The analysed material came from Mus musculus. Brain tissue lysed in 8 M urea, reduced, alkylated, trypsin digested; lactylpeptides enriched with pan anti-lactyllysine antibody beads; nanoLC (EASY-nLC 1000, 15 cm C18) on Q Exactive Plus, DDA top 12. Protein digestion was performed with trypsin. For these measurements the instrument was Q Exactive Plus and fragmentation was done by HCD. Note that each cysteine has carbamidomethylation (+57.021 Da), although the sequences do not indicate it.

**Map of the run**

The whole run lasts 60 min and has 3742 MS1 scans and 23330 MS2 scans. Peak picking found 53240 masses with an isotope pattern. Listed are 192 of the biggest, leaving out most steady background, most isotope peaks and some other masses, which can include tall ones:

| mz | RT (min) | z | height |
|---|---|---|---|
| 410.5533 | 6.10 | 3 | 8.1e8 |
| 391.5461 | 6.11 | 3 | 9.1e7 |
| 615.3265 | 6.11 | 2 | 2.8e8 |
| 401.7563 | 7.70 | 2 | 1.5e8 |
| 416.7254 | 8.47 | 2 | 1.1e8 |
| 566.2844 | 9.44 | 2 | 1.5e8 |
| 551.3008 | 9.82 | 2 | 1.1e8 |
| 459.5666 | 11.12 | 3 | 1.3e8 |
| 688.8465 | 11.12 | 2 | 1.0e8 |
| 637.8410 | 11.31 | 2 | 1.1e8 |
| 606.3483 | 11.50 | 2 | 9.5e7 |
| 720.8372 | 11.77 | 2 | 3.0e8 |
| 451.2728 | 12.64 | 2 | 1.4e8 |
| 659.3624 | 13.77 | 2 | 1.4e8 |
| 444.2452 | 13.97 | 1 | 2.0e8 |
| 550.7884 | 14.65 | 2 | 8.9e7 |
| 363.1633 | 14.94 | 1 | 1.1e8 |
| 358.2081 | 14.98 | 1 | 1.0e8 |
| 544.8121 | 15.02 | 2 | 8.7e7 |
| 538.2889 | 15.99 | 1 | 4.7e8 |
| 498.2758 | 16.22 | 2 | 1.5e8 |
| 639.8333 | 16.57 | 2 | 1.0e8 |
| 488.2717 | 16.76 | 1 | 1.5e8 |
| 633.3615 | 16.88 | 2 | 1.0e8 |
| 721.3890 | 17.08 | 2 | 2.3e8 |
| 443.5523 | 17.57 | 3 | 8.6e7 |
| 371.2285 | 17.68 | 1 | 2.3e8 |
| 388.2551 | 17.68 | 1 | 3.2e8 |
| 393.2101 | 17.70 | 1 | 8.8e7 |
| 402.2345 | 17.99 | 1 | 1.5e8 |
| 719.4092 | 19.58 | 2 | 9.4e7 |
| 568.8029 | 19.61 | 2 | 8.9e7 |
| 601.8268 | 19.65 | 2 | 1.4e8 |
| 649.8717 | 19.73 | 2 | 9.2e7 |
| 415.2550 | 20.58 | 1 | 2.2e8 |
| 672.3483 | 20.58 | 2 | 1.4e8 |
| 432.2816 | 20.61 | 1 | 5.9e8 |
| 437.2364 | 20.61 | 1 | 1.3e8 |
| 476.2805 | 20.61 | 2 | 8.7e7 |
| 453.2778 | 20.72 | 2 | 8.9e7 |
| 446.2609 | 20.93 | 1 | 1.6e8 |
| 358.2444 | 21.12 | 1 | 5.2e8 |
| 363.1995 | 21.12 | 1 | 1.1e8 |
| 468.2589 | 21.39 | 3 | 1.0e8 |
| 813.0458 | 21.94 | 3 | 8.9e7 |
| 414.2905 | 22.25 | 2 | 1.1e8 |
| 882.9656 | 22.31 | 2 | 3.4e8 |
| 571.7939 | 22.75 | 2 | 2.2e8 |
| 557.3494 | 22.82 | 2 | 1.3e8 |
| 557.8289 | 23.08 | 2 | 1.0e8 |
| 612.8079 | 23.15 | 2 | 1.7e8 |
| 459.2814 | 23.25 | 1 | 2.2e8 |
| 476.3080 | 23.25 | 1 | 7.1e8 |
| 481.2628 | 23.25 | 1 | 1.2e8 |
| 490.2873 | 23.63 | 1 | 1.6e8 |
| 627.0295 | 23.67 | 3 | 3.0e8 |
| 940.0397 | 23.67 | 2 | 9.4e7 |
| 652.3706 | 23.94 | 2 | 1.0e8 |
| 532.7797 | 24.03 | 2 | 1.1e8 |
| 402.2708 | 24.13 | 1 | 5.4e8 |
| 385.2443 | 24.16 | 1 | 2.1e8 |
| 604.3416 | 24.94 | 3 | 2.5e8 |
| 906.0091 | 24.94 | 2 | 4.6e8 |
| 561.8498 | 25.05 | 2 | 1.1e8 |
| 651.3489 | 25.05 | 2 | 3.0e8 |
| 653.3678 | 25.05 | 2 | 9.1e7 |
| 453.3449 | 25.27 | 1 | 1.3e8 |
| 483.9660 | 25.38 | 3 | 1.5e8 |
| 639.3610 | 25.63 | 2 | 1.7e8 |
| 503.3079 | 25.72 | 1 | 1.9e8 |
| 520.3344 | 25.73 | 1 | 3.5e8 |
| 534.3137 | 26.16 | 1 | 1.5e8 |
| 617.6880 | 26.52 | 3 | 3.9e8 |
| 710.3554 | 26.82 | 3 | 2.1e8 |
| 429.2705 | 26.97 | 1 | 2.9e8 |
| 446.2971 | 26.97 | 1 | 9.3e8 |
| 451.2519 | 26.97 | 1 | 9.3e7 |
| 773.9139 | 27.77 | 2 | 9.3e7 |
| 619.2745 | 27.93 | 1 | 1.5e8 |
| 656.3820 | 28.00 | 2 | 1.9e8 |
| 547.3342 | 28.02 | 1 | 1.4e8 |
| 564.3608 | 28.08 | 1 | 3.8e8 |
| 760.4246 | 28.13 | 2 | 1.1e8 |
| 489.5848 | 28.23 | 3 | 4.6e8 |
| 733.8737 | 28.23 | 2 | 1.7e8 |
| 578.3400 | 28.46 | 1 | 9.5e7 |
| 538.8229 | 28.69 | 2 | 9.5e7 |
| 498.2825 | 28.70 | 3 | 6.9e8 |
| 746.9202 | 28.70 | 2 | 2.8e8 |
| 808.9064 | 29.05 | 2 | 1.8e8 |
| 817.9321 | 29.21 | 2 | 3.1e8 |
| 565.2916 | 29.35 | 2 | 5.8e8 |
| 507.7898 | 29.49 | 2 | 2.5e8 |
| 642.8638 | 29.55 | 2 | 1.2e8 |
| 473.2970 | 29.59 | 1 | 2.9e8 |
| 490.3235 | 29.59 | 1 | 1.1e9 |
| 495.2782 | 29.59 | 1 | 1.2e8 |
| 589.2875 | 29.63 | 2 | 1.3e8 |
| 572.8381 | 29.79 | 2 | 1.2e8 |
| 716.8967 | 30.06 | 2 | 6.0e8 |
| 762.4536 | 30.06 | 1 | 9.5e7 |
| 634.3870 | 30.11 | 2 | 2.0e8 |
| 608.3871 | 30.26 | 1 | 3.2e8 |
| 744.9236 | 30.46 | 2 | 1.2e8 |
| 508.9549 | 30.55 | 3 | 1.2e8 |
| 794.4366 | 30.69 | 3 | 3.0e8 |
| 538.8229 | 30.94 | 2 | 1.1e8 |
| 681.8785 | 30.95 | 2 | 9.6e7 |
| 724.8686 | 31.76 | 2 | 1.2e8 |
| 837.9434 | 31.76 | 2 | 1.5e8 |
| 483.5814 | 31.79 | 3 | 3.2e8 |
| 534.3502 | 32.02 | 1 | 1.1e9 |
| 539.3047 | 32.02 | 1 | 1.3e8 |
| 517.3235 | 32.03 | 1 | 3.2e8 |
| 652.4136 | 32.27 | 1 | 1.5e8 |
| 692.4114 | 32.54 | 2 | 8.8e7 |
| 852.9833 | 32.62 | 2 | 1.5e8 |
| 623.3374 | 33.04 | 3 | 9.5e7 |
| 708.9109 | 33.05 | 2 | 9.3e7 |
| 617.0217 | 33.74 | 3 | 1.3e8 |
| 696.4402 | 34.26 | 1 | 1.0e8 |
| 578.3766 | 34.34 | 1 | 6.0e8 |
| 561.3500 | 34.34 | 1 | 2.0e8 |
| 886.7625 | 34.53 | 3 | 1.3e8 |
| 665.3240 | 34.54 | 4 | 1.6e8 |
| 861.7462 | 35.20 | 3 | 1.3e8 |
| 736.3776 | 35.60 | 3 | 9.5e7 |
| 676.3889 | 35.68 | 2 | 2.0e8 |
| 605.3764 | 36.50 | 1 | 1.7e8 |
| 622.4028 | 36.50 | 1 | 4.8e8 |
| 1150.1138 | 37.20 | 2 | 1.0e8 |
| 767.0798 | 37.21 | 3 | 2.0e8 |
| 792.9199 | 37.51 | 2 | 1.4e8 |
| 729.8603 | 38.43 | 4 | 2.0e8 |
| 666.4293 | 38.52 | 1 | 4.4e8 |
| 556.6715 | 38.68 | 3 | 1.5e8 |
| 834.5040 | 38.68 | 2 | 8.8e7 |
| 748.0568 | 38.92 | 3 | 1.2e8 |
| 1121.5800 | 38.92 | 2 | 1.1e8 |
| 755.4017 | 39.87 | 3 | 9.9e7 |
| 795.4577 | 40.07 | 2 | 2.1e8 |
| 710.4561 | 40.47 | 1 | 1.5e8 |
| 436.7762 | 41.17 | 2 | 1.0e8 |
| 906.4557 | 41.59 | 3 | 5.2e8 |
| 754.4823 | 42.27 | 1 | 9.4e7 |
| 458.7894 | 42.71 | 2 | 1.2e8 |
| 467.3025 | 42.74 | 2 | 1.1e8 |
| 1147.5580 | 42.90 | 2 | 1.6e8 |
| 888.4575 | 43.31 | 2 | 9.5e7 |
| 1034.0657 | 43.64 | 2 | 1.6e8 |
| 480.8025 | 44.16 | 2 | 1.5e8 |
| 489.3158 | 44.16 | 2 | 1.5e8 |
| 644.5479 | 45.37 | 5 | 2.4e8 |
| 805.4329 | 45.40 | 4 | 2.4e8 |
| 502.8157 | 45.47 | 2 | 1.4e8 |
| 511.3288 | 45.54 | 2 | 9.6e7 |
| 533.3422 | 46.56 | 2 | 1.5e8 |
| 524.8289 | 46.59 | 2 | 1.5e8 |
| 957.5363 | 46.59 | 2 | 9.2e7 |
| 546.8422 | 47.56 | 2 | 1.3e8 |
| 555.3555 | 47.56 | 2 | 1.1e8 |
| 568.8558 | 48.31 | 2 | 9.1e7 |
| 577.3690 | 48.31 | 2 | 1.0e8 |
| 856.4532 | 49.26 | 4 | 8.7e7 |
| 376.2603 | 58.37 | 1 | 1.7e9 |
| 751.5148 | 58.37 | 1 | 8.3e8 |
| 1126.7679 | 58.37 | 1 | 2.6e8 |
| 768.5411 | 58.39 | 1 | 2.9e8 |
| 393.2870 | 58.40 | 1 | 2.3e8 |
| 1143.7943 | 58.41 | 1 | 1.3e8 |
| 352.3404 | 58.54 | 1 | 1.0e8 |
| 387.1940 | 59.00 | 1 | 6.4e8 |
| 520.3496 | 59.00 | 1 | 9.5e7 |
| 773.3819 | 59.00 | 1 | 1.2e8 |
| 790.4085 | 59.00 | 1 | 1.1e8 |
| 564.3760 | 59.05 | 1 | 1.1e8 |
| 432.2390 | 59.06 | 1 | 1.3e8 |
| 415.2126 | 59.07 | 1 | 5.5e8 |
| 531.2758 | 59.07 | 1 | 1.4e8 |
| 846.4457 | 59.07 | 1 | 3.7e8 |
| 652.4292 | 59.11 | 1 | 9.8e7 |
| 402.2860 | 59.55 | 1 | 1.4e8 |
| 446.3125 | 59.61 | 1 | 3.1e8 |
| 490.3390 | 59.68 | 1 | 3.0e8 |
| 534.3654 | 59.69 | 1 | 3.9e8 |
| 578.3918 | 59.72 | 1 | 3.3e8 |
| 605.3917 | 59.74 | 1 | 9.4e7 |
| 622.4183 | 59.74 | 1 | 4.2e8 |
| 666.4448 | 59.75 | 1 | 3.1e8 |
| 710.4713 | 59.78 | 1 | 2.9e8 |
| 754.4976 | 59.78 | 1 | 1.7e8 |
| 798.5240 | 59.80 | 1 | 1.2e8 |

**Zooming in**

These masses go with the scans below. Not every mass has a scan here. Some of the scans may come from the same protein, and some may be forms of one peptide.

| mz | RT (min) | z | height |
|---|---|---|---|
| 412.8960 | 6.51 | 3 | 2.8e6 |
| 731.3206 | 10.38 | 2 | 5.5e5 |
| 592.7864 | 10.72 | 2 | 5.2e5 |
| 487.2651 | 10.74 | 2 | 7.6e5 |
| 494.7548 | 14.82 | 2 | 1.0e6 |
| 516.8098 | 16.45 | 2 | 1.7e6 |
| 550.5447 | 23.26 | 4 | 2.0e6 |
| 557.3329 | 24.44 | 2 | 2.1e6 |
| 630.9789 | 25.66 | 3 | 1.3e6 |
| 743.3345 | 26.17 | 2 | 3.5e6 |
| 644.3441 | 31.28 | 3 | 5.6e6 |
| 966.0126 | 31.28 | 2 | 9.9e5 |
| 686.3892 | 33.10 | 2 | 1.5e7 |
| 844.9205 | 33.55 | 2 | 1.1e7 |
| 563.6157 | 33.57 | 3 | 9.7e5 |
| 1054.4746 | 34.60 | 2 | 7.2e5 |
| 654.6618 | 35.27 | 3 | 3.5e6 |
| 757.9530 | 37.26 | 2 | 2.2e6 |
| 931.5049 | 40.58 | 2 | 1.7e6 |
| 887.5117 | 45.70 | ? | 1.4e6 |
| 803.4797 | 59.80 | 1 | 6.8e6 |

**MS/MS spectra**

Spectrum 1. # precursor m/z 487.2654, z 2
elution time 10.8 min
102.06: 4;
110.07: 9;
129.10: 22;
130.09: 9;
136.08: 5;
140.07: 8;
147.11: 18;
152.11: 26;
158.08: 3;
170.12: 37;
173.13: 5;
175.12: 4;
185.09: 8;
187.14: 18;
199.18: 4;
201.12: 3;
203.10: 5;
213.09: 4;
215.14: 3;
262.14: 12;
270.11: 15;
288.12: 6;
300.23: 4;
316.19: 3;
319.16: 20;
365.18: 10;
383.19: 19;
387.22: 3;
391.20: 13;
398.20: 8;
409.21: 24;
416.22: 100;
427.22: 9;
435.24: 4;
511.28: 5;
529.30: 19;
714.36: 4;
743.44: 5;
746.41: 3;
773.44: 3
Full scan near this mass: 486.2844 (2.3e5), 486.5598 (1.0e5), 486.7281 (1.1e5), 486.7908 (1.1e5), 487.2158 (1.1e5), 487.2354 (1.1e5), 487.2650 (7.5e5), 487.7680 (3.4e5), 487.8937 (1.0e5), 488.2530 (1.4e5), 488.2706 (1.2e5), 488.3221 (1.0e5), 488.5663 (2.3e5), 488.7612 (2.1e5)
Candidate: ETK[hydroxyisobutyryl]LPGDK
Confidence: fairly high, 90%
Protein: Calnexin (Canx, P35564)
Identified fragments:
mz,ion
102.06,a1
129.10,y1-H2O
130.09,y1-NH3
147.11,y1
203.10,a2
213.09,b2-H2O
262.14,y2
270.11,int PGD
316.19,int TK[hydroxyisobutyryl]
319.16,y3
383.19,int LPGD
398.20,y4-H2O
416.22,y4
427.22,b3-H2O
511.28,y5-H2O
529.30,y5
743.44,y6

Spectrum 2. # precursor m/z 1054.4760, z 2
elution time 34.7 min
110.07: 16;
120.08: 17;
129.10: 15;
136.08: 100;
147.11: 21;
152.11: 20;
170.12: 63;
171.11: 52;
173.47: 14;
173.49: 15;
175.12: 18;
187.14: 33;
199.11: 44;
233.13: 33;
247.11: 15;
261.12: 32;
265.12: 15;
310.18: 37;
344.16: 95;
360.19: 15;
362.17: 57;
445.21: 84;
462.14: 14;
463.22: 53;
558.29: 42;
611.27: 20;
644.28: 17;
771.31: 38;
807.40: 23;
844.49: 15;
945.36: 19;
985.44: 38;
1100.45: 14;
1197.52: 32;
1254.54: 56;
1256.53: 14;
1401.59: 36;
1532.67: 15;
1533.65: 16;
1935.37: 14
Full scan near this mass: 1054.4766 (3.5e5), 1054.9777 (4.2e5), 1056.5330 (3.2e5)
Candidate: TPYTIMFGPDK[hydroxyisobutyryl]CGEDYK
Confidence: fairly high, 90%
Protein: Calnexin (Canx, P35564)
Identified fragments:
mz,ion
120.08,imm(F)
129.10,y1-H2O
136.08,imm(Y)
147.11,y1
171.11,a2
199.11,b2
233.13,int PY-CO
247.11,int YT-H2O
261.12,int PY
265.12,int YT
310.18,y2
344.16,b3-H2O
362.17,b3
445.21,b4-H2O
463.22,b4
558.29,b5-H2O
611.27,y5
771.31,y6
985.44,y7
1100.45,y8
1197.52,y9
1254.54,y10
1401.59,y11
1532.67,y12

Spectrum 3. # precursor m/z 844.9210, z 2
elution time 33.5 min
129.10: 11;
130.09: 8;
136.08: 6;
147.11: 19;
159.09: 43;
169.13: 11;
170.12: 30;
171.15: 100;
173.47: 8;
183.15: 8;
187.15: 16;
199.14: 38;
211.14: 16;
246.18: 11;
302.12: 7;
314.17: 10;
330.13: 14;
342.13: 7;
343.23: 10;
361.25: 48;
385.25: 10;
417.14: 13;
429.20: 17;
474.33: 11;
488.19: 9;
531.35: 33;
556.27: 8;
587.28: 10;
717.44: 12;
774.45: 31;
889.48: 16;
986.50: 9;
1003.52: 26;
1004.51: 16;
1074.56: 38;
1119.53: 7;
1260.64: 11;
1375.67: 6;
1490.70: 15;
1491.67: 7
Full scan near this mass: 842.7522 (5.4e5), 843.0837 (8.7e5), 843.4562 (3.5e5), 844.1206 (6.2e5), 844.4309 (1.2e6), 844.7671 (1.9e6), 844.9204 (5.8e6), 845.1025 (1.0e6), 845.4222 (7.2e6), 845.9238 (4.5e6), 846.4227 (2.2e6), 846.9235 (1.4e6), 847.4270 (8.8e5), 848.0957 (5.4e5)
Candidate: VVDDWANDGWGLK[hydroxyisobutyryl]K
Confidence: fairly high, 90%
Protein: Calnexin (Canx, P35564)
Identified fragments:
mz,ion
129.10,y1-H2O
130.09,y1-NH3
147.11,y1
159.09,imm(W)
171.15,a2
199.14,b2
302.12,int DW
314.17,b3
330.13,int VDD
343.23,y2-H2O
361.25,y2
385.25,int GLK[hydroxyisobutyryl]
417.14,int DDW
429.20,b4
474.33,y3
531.35,y4
717.44,y5
774.45,y6
889.48,y7
986.50,y8-NH3
1003.52,y8
1074.56,y9
1260.64,y10
1375.67,y11
1490.70,y12

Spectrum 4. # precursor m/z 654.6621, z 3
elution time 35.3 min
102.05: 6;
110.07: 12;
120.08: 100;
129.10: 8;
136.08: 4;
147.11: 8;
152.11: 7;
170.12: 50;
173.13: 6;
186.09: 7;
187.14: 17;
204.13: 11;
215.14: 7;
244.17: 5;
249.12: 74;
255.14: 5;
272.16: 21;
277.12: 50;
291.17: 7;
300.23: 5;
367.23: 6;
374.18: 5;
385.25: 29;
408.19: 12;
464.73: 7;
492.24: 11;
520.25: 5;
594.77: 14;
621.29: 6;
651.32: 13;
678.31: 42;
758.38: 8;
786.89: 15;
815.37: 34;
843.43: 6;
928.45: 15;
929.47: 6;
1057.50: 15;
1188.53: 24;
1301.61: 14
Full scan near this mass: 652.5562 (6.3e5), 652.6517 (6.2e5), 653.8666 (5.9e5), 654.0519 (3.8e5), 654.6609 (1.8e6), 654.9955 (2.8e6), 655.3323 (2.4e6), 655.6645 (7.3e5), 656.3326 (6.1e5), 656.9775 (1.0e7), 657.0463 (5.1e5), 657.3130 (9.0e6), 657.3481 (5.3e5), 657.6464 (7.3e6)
Candidate: FELGK[hydroxyisobutyryl]LMELHGEGGSSGK
Confidence: fairly high, 90%
Protein: Small ribosomal subunit protein eS1 (Rps3a, P97351)
Identified fragments:
mz,ion
102.05,imm(E)
110.07,imm(H)
120.08,imm(F)
129.10,y1-H2O
147.11,y1
204.13,y2
244.17,int GK[hydroxyisobutyryl]-CO
249.12,a2
272.16,int GK[hydroxyisobutyryl]
277.12,b2
291.17,y3
374.18,int LME
385.25,int LGK[hydroxyisobutyryl]
408.19,y9(2+)
464.73,y10(2+)
492.24,y6
520.25,y11-H2O(2+)
594.77,y12(2+)
621.29,y7
651.32,y13(2+)
678.31,y8
758.38,y14(2+)
786.89,y15(2+)
815.37,y9
843.43,y16(2+)
928.45,y10
1057.50,y11
1188.53,y12
1301.61,y13

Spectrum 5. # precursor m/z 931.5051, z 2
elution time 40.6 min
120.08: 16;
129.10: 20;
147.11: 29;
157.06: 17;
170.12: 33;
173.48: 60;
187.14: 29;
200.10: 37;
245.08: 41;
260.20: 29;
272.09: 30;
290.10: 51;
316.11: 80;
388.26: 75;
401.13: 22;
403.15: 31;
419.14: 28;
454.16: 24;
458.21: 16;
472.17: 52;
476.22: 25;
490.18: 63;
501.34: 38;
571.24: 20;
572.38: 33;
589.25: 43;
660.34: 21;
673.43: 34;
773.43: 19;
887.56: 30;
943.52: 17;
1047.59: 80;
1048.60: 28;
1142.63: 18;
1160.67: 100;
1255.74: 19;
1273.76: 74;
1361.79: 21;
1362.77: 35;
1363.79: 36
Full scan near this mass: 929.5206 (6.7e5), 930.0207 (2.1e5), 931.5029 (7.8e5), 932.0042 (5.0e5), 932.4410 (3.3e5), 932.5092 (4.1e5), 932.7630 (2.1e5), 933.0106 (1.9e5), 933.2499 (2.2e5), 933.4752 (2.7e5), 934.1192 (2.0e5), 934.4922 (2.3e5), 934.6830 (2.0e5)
Candidate: SSDEAVILCK[hydroxyisobutyryl]TAIGALK
Confidence: fairly high, 90%
Protein: 26S proteasome non-ATPase regulatory subunit 13 (Psmd13, Q9WVJ2)
Identified fragments:
mz,ion
129.10,y1-H2O
147.11,y1
157.06,b2-H2O
245.08,int DE
260.20,y2
272.09,b3-H2O
290.10,b3
316.11,int DEA
388.26,y4
401.13,b4-H2O
403.15,int SDEA
419.14,b4
458.21,int CK[hydroxyisobutyryl]T-H2O
472.17,b5-H2O
476.22,int CK[hydroxyisobutyryl]T
490.18,b5
501.34,y5
571.24,b6-H2O
572.38,y6
589.25,b6
673.43,y7
887.56,y8
1047.59,y9
1160.67,y10
1255.74,y11-H2O
1273.76,y11

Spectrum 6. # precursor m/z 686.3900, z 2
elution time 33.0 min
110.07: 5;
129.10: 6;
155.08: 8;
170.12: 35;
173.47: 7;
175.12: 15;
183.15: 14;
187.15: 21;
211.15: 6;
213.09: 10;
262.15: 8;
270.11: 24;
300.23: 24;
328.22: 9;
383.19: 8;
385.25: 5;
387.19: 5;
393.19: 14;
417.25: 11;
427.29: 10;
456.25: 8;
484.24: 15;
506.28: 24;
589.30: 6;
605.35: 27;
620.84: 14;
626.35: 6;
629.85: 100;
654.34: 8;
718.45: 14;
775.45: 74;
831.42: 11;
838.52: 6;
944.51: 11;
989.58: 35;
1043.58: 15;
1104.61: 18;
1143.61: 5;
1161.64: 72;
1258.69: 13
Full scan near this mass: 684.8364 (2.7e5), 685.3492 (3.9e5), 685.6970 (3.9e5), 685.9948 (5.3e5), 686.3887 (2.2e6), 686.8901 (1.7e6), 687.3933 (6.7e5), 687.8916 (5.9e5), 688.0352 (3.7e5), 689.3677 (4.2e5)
Candidate: LPGDK[hydroxyisobutyryl]GLVLMSR
Confidence: fairly high, 90%
Protein: Calnexin (Canx, P35564)
Identified fragments:
mz,ion
155.08,int PG
175.12,y1
183.15,a2
211.15,b2
262.15,y2
270.11,int PGD
383.19,b4
385.25,int K[hydroxyisobutyryl]GL
387.19,int GDK[hydroxyisobutyryl]
393.19,y3
484.24,int PGDK[hydroxyisobutyryl]
506.28,y4
605.35,y5
620.84,y11-H2O(2+)
626.35,a6
629.85,y11(2+)
654.34,b6
775.45,y7
989.58,y8
1104.61,y9
1143.61,y10-H2O
1161.64,y10
1258.69,y11

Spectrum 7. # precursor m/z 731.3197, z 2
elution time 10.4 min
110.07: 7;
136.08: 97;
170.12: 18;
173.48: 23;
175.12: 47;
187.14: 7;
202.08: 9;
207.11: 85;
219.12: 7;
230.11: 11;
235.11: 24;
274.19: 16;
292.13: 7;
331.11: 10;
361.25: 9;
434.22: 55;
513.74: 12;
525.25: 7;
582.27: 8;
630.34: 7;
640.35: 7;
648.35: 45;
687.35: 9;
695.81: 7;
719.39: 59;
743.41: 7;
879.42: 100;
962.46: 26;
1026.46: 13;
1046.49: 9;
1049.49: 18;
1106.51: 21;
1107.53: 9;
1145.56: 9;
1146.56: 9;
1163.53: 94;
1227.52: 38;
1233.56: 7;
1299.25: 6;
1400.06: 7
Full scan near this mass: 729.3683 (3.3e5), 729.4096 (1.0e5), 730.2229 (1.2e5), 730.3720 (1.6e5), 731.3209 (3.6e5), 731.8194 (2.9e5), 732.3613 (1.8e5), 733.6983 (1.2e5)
Candidate: AYGGSM[Oxidation]CAK[hydroxyisobutyryl]CVR
Confidence: fairly high, 90%
Protein: Large ribosomal subunit protein eL34 (Rpl34, Q9D1R9)
Identified fragments:
mz,ion
136.08,imm(Y)
175.12,y1
202.08,int GGS
207.11,a2
235.11,b2
274.19,y2
292.13,b3
434.22,y3
513.74,y7(2+)
630.34,y4-H2O
648.35,y4
695.81,y11(2+)
719.39,y5
879.42,y6
962.46,y7-CH4SO
1026.46,y7
1049.49,y8-CH4SO
1106.51,y9-CH4SO
1163.53,y10-CH4SO
1227.52,y10

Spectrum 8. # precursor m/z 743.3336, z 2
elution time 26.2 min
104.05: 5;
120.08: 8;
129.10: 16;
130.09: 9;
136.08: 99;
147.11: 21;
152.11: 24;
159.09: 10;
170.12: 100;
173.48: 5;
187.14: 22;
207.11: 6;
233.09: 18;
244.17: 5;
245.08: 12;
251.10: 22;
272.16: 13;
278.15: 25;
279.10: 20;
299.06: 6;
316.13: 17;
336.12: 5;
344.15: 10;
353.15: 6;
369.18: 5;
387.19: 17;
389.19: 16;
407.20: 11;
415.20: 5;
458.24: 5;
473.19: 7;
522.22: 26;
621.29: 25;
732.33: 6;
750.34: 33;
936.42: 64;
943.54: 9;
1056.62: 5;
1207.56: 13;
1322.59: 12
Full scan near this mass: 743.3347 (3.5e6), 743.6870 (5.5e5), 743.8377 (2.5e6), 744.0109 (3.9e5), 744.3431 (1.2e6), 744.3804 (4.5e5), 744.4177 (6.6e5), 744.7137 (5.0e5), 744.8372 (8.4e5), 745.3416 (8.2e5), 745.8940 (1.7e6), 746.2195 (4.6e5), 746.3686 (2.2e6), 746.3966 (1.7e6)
Candidate: YDGK[hydroxyisobutyryl]WEVDEMK
Confidence: fairly high, 90%
Protein: Calnexin (Canx, P35564)
Identified fragments:
mz,ion
104.05,imm(M)
129.10,y1-H2O
130.09,y1-NH3
136.08,imm(Y)
147.11,y1
159.09,imm(W)
244.17,int GK[hydroxyisobutyryl]-CO
245.08,int DE
251.10,a2
272.16,int GK[hydroxyisobutyryl]
278.15,y2
279.10,b2
316.13,int WE
336.12,b3
344.15,int EVD
387.19,int DGK[hydroxyisobutyryl]
389.19,y3-H2O
407.20,y3
415.20,int WEV
458.24,int GK[hydroxyisobutyryl]W
522.22,y4
621.29,y5
732.33,y6-H2O
750.34,y6
936.42,y7
1207.56,y9
1322.59,y10

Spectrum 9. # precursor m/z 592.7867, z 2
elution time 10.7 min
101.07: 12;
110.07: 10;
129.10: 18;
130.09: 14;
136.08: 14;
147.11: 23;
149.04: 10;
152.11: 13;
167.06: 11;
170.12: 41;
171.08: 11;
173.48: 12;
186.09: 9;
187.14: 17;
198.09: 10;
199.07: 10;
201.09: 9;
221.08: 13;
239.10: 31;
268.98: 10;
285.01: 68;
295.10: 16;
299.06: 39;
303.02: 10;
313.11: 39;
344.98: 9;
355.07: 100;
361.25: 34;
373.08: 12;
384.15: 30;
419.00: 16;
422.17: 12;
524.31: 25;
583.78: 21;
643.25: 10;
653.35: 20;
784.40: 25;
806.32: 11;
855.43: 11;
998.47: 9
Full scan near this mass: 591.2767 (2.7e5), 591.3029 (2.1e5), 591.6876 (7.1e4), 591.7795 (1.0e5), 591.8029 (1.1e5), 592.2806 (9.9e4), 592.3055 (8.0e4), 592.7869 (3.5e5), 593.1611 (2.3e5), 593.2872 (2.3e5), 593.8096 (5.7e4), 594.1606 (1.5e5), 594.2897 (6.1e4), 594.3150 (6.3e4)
Candidate: QSNAMEYK[hydroxyisobutyryl]K
Confidence: fairly high, 90%
Protein: Calnexin (Canx, P35564)
Identified fragments:
mz,ion
101.07,a1
129.10,y1-H2O
130.09,y1-NH3
136.08,imm(Y)
147.11,y1
198.09,b2-H2O
199.07,b2-NH3
313.11,b3-NH3
361.25,y2
384.15,b4-NH3
524.31,y3
583.78,precursor-H2O(2+)
643.25,b6-H2O
653.35,y4
784.40,y5
806.32,b7-H2O
855.43,y6

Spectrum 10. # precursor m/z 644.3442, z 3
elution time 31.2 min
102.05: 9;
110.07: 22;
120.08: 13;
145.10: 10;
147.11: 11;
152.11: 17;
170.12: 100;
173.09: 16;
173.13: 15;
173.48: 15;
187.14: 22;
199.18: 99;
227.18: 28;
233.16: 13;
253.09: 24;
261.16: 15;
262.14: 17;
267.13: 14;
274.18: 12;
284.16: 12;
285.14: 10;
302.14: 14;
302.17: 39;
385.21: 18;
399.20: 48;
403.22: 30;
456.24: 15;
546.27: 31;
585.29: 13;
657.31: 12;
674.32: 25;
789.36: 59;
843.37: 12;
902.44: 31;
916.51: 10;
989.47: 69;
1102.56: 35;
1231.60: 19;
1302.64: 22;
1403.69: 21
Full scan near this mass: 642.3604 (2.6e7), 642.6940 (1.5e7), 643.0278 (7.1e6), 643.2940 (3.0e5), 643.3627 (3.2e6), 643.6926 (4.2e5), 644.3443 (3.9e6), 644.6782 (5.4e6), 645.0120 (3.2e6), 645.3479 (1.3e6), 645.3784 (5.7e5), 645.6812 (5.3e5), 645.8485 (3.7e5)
Candidate: LLSK[hydroxyisobutyryl]TAELSLDQFHDK
Confidence: fairly high, 90%
Protein: Calnexin (Canx, P35564)
Identified fragments:
mz,ion
102.05,imm(E)
110.07,imm(H)
120.08,imm(F)
145.10,int TA-CO
147.11,y1
173.09,int TA
199.18,a2
227.18,b2
253.09,int HD
262.14,y2
274.18,int SK[hydroxyisobutyryl]-CO
284.16,int SK[hydroxyisobutyryl]-H2O
285.14,int FH
302.14,int TAE
302.17,int SK[hydroxyisobutyryl]
385.21,int SK[hydroxyisobutyryl]T-H2O
399.20,y3
403.22,int SK[hydroxyisobutyryl]T
546.27,y4
657.31,y5-NH3
674.32,y5
789.36,y6
902.44,y7
989.47,y8
1102.56,y9
1231.60,y10
1302.64,y11
1403.69,y12

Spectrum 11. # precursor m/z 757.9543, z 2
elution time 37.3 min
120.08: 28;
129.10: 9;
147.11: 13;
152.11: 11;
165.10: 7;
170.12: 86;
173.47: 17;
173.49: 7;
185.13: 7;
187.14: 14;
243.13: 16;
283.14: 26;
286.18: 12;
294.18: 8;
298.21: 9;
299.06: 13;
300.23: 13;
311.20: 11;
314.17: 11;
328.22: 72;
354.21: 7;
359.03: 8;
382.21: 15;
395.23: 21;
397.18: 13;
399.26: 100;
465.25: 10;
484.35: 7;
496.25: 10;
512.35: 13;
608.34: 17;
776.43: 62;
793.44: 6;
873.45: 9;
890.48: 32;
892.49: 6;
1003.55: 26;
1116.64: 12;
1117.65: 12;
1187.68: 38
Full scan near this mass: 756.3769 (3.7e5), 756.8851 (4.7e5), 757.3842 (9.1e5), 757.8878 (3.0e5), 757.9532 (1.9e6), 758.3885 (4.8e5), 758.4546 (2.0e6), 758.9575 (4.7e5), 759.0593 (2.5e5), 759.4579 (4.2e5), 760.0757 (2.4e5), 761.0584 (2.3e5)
Candidate: LK[hydroxyisobutyryl]ALINPANVTFK
Confidence: fairly high, 90%
Protein: Acyl-protein thioesterase 1 (Lypla1, P97823)
Identified fragments:
mz,ion
120.08,imm(F)
129.10,y1-H2O
147.11,y1
185.13,int AL
283.14,int NPA
286.18,int K[hydroxyisobutyryl]A
294.18,y2
298.21,int ALI
300.23,a2
311.20,b2-NH3
328.22,b2
382.21,int PANV
395.23,y3
397.18,int NPAN
399.26,b3
484.35,a4
512.35,b4
608.34,y5
776.43,y7
873.45,y8-NH3
890.48,y8
1003.55,y9
1116.64,y10
1117.65,y10 isotope
1187.68,y11

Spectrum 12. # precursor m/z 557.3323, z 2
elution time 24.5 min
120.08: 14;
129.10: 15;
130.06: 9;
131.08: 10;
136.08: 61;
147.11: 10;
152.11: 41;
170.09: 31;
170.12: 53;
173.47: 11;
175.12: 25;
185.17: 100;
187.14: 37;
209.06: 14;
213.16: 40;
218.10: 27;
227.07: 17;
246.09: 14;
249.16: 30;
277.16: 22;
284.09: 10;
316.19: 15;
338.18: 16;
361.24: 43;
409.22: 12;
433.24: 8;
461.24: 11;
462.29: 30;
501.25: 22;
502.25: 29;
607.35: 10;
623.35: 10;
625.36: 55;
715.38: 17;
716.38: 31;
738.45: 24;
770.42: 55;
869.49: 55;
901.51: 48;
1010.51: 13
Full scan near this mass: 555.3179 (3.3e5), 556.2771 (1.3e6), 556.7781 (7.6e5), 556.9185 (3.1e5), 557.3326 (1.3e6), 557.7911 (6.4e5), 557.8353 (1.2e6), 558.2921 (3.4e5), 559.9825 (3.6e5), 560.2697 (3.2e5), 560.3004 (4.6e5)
Candidate: IVYLYTK[hydroxyisobutyryl]K
Confidence: fairly high, 90%
Protein: Large ribosomal subunit protein eL34 (Rpl34, Q9D1R9)
Identified fragments:
mz,ion
129.10,y1-H2O
136.08,imm(Y)
147.11,y1
185.17,a2
213.16,b2
361.24,y2
462.29,y3
607.35,y4-H2O
625.36,y4
738.45,y5
901.51,y6

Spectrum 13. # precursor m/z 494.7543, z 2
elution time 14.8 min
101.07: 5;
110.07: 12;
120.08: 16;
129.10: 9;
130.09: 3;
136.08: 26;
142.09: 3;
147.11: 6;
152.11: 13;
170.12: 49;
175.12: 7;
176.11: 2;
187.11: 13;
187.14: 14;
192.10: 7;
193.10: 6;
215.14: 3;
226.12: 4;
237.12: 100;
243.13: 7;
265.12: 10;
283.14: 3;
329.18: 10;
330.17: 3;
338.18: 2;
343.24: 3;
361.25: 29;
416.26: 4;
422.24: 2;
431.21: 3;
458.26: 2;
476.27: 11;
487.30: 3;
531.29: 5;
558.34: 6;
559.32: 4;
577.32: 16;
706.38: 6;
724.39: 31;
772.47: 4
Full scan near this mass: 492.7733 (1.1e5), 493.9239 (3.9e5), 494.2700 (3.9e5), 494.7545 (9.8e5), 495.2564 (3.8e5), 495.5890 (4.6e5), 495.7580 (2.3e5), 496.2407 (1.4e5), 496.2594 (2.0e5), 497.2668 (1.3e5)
Candidate: TYFTDK[hydroxyisobutyryl]K
Confidence: fairly high, 90%
Protein: Calnexin (Canx, P35564)
Identified fragments:
mz,ion
120.08,imm(F)
129.10,y1-H2O
130.09,y1-NH3
136.08,imm(Y)
147.11,y1
237.12,a2
265.12,b2
330.17,int DK[hydroxyisobutyryl]
343.24,y2-H2O
361.25,y2
458.26,y3-H2O
476.27,y3
559.32,y4-H2O
577.32,y4
706.38,y5-H2O
724.39,y5

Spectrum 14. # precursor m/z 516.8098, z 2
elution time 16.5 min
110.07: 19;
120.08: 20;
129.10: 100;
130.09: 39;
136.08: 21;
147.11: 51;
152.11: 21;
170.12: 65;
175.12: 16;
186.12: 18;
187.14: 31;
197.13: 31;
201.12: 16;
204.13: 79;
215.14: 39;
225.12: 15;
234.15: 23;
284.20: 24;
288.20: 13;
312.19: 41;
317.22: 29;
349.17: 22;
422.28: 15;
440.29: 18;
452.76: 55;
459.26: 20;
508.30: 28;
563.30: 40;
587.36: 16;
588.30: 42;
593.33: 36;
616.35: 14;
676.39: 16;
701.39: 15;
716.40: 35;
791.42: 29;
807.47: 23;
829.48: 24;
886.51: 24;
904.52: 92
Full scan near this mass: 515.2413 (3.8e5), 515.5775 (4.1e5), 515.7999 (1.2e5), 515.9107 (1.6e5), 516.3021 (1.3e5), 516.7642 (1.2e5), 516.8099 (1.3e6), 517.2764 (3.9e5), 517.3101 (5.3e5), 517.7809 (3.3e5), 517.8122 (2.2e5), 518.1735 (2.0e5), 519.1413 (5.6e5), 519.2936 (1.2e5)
Candidate: KPK[hydroxyisobutyryl]FELGK
Confidence: fairly high, 90%
Protein: Small ribosomal subunit protein eS1 (Rps3a, P97351)
Identified fragments:
mz,ion
120.08,imm(F)
129.10,y1-H2O
130.09,y1-NH3
147.11,y1
186.12,y2-H2O
204.13,y2
284.20,int PK[hydroxyisobutyryl]-CO
312.19,int PK[hydroxyisobutyryl]
317.22,y3
422.28,b3-H2O
440.29,b3
452.76,y7(2+)
459.26,int PK[hydroxyisobutyryl]F
508.30,precursor-NH3(2+)
587.36,b4
588.30,int PK[hydroxyisobutyryl]FE
593.33,y5
701.39,int PK[hydroxyisobutyryl]FEL
716.40,b5
807.47,y6
829.48,b6
886.51,b7
904.52,y7

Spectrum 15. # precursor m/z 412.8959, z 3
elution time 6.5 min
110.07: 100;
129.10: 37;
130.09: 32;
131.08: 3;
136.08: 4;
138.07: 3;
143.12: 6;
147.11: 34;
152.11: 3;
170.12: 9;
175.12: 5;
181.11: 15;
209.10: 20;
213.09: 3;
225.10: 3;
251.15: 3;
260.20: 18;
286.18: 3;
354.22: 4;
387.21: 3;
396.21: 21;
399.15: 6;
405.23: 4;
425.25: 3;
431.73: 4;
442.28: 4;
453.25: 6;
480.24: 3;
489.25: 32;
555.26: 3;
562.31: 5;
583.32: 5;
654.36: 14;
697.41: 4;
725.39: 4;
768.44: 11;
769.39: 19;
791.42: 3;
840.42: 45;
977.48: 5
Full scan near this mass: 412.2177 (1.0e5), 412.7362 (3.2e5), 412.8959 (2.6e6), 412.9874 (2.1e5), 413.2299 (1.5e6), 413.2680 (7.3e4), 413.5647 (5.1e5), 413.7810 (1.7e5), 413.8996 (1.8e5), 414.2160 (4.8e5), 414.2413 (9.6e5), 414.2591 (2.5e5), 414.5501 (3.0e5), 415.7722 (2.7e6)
Candidate: HAK[hydroxyisobutyryl]RPDADLK
Confidence: fairly high, 90%
Protein: Calnexin (Canx, P35564)
Identified fragments:
mz,ion
110.07,imm(H)
129.10,y1-H2O
130.09,y1-NH3
147.11,y1
181.11,a2
209.10,b2
213.09,int PD
260.20,y2
286.18,int AK[hydroxyisobutyryl]
396.21,b6(2+)
399.15,int PDAD
405.23,b3-H2O
431.73,b7(2+)
442.28,int AK[hydroxyisobutyryl]R
480.24,b8-H2O(2+)
489.25,b8(2+)
562.31,b4-NH3
583.32,int K[hydroxyisobutyryl]RPD
791.42,b6
977.48,b8

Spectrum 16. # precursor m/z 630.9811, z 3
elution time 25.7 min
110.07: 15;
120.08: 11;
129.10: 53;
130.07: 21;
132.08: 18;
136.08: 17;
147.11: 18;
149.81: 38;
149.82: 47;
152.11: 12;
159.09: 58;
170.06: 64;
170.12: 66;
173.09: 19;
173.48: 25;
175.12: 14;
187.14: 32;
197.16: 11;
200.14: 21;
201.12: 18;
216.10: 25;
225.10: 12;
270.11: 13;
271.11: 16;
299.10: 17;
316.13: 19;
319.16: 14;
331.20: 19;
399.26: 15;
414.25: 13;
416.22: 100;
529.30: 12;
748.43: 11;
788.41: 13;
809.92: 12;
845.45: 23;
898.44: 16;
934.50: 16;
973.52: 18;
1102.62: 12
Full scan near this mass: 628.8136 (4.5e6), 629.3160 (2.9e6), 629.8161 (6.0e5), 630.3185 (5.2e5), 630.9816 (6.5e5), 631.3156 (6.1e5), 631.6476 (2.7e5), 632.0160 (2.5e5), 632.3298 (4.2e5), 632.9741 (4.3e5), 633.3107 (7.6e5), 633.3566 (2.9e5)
Candidate: WEVDEMKETK[hydroxyisobutyryl]LPGDK
Confidence: low, 40%
Protein: Calnexin (Canx, P35564), if the peptide is right
Identified fragments:
mz,ion
129.10,y1-H2O
147.11,y1
159.09,imm(W)
270.11,int PGD
316.13,b2
319.16,y3
416.22,y4
529.30,y5
788.41,y13(2+)
973.52,y8

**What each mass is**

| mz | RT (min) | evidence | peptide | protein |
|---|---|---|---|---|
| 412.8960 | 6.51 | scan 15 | HAK[hydroxyisobutyryl]RPDADLK | Canx |
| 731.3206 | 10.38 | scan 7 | AYGGSM[Oxidation]CAK[hydroxyisobutyryl]CVR | Rpl34 |
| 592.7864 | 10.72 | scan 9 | QSNAMEYK[hydroxyisobutyryl]K | Canx |
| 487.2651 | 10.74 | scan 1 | ETK[hydroxyisobutyryl]LPGDK | Canx |
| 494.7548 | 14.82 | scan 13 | TYFTDK[hydroxyisobutyryl]K | Canx |
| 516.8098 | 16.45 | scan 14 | KPK[hydroxyisobutyryl]FELGK | Rps3a |
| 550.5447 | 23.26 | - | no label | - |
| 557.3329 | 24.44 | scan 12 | IVYLYTK[hydroxyisobutyryl]K | Rpl34 |
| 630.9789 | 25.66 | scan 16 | WEVDEMKETK[hydroxyisobutyryl]LPGDK (only a guess) | Canx, if the peptide is right |
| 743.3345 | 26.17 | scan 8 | YDGK[hydroxyisobutyryl]WEVDEMK | Canx |
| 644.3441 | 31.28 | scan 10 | LLSK[hydroxyisobutyryl]TAELSLDQFHDK | Canx |
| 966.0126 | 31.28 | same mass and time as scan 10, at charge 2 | LLSK[hydroxyisobutyryl]TAELSLDQFHDK | Canx |
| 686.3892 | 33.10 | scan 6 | LPGDK[hydroxyisobutyryl]GLVLMSR | Canx |
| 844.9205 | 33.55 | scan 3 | VVDDWANDGWGLK[hydroxyisobutyryl]K | Canx |
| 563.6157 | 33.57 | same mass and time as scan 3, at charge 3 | VVDDWANDGWGLK[hydroxyisobutyryl]K | Canx |
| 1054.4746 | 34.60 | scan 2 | TPYTIMFGPDK[hydroxyisobutyryl]CGEDYK | Canx |
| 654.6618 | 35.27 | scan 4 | FELGK[hydroxyisobutyryl]LMELHGEGGSSGK | Rps3a |
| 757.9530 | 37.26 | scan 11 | LK[hydroxyisobutyryl]ALINPANVTFK | Lypla1 |
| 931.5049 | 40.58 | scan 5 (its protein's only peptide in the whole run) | SSDEAVILCK[hydroxyisobutyryl]TAIGALK | Psmd13 (rests on one peptide) |
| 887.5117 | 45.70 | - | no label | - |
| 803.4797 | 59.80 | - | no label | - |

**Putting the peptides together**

- Scans 1, 2, 3, 6, 8, 9, 10, 13 and 15: 9 peptides of Calnexin (Canx, P35564). These scans cover residues 101-126, 168-200, 219-235, 447-460 and 509-517 of its 591 residues. Scan 16 may belong here too.
- Scans 4 and 14: 2 peptides of Small ribosomal subunit protein eS1 (Rps3a, P97351). These scans cover residues 220-240 of its 264 residues.
- Scans 7 and 12: 2 peptides of Large ribosomal subunit protein eL34 (Rpl34, Q9D1R9). These scans cover residues 30-37 and 77-88 of its 117 residues.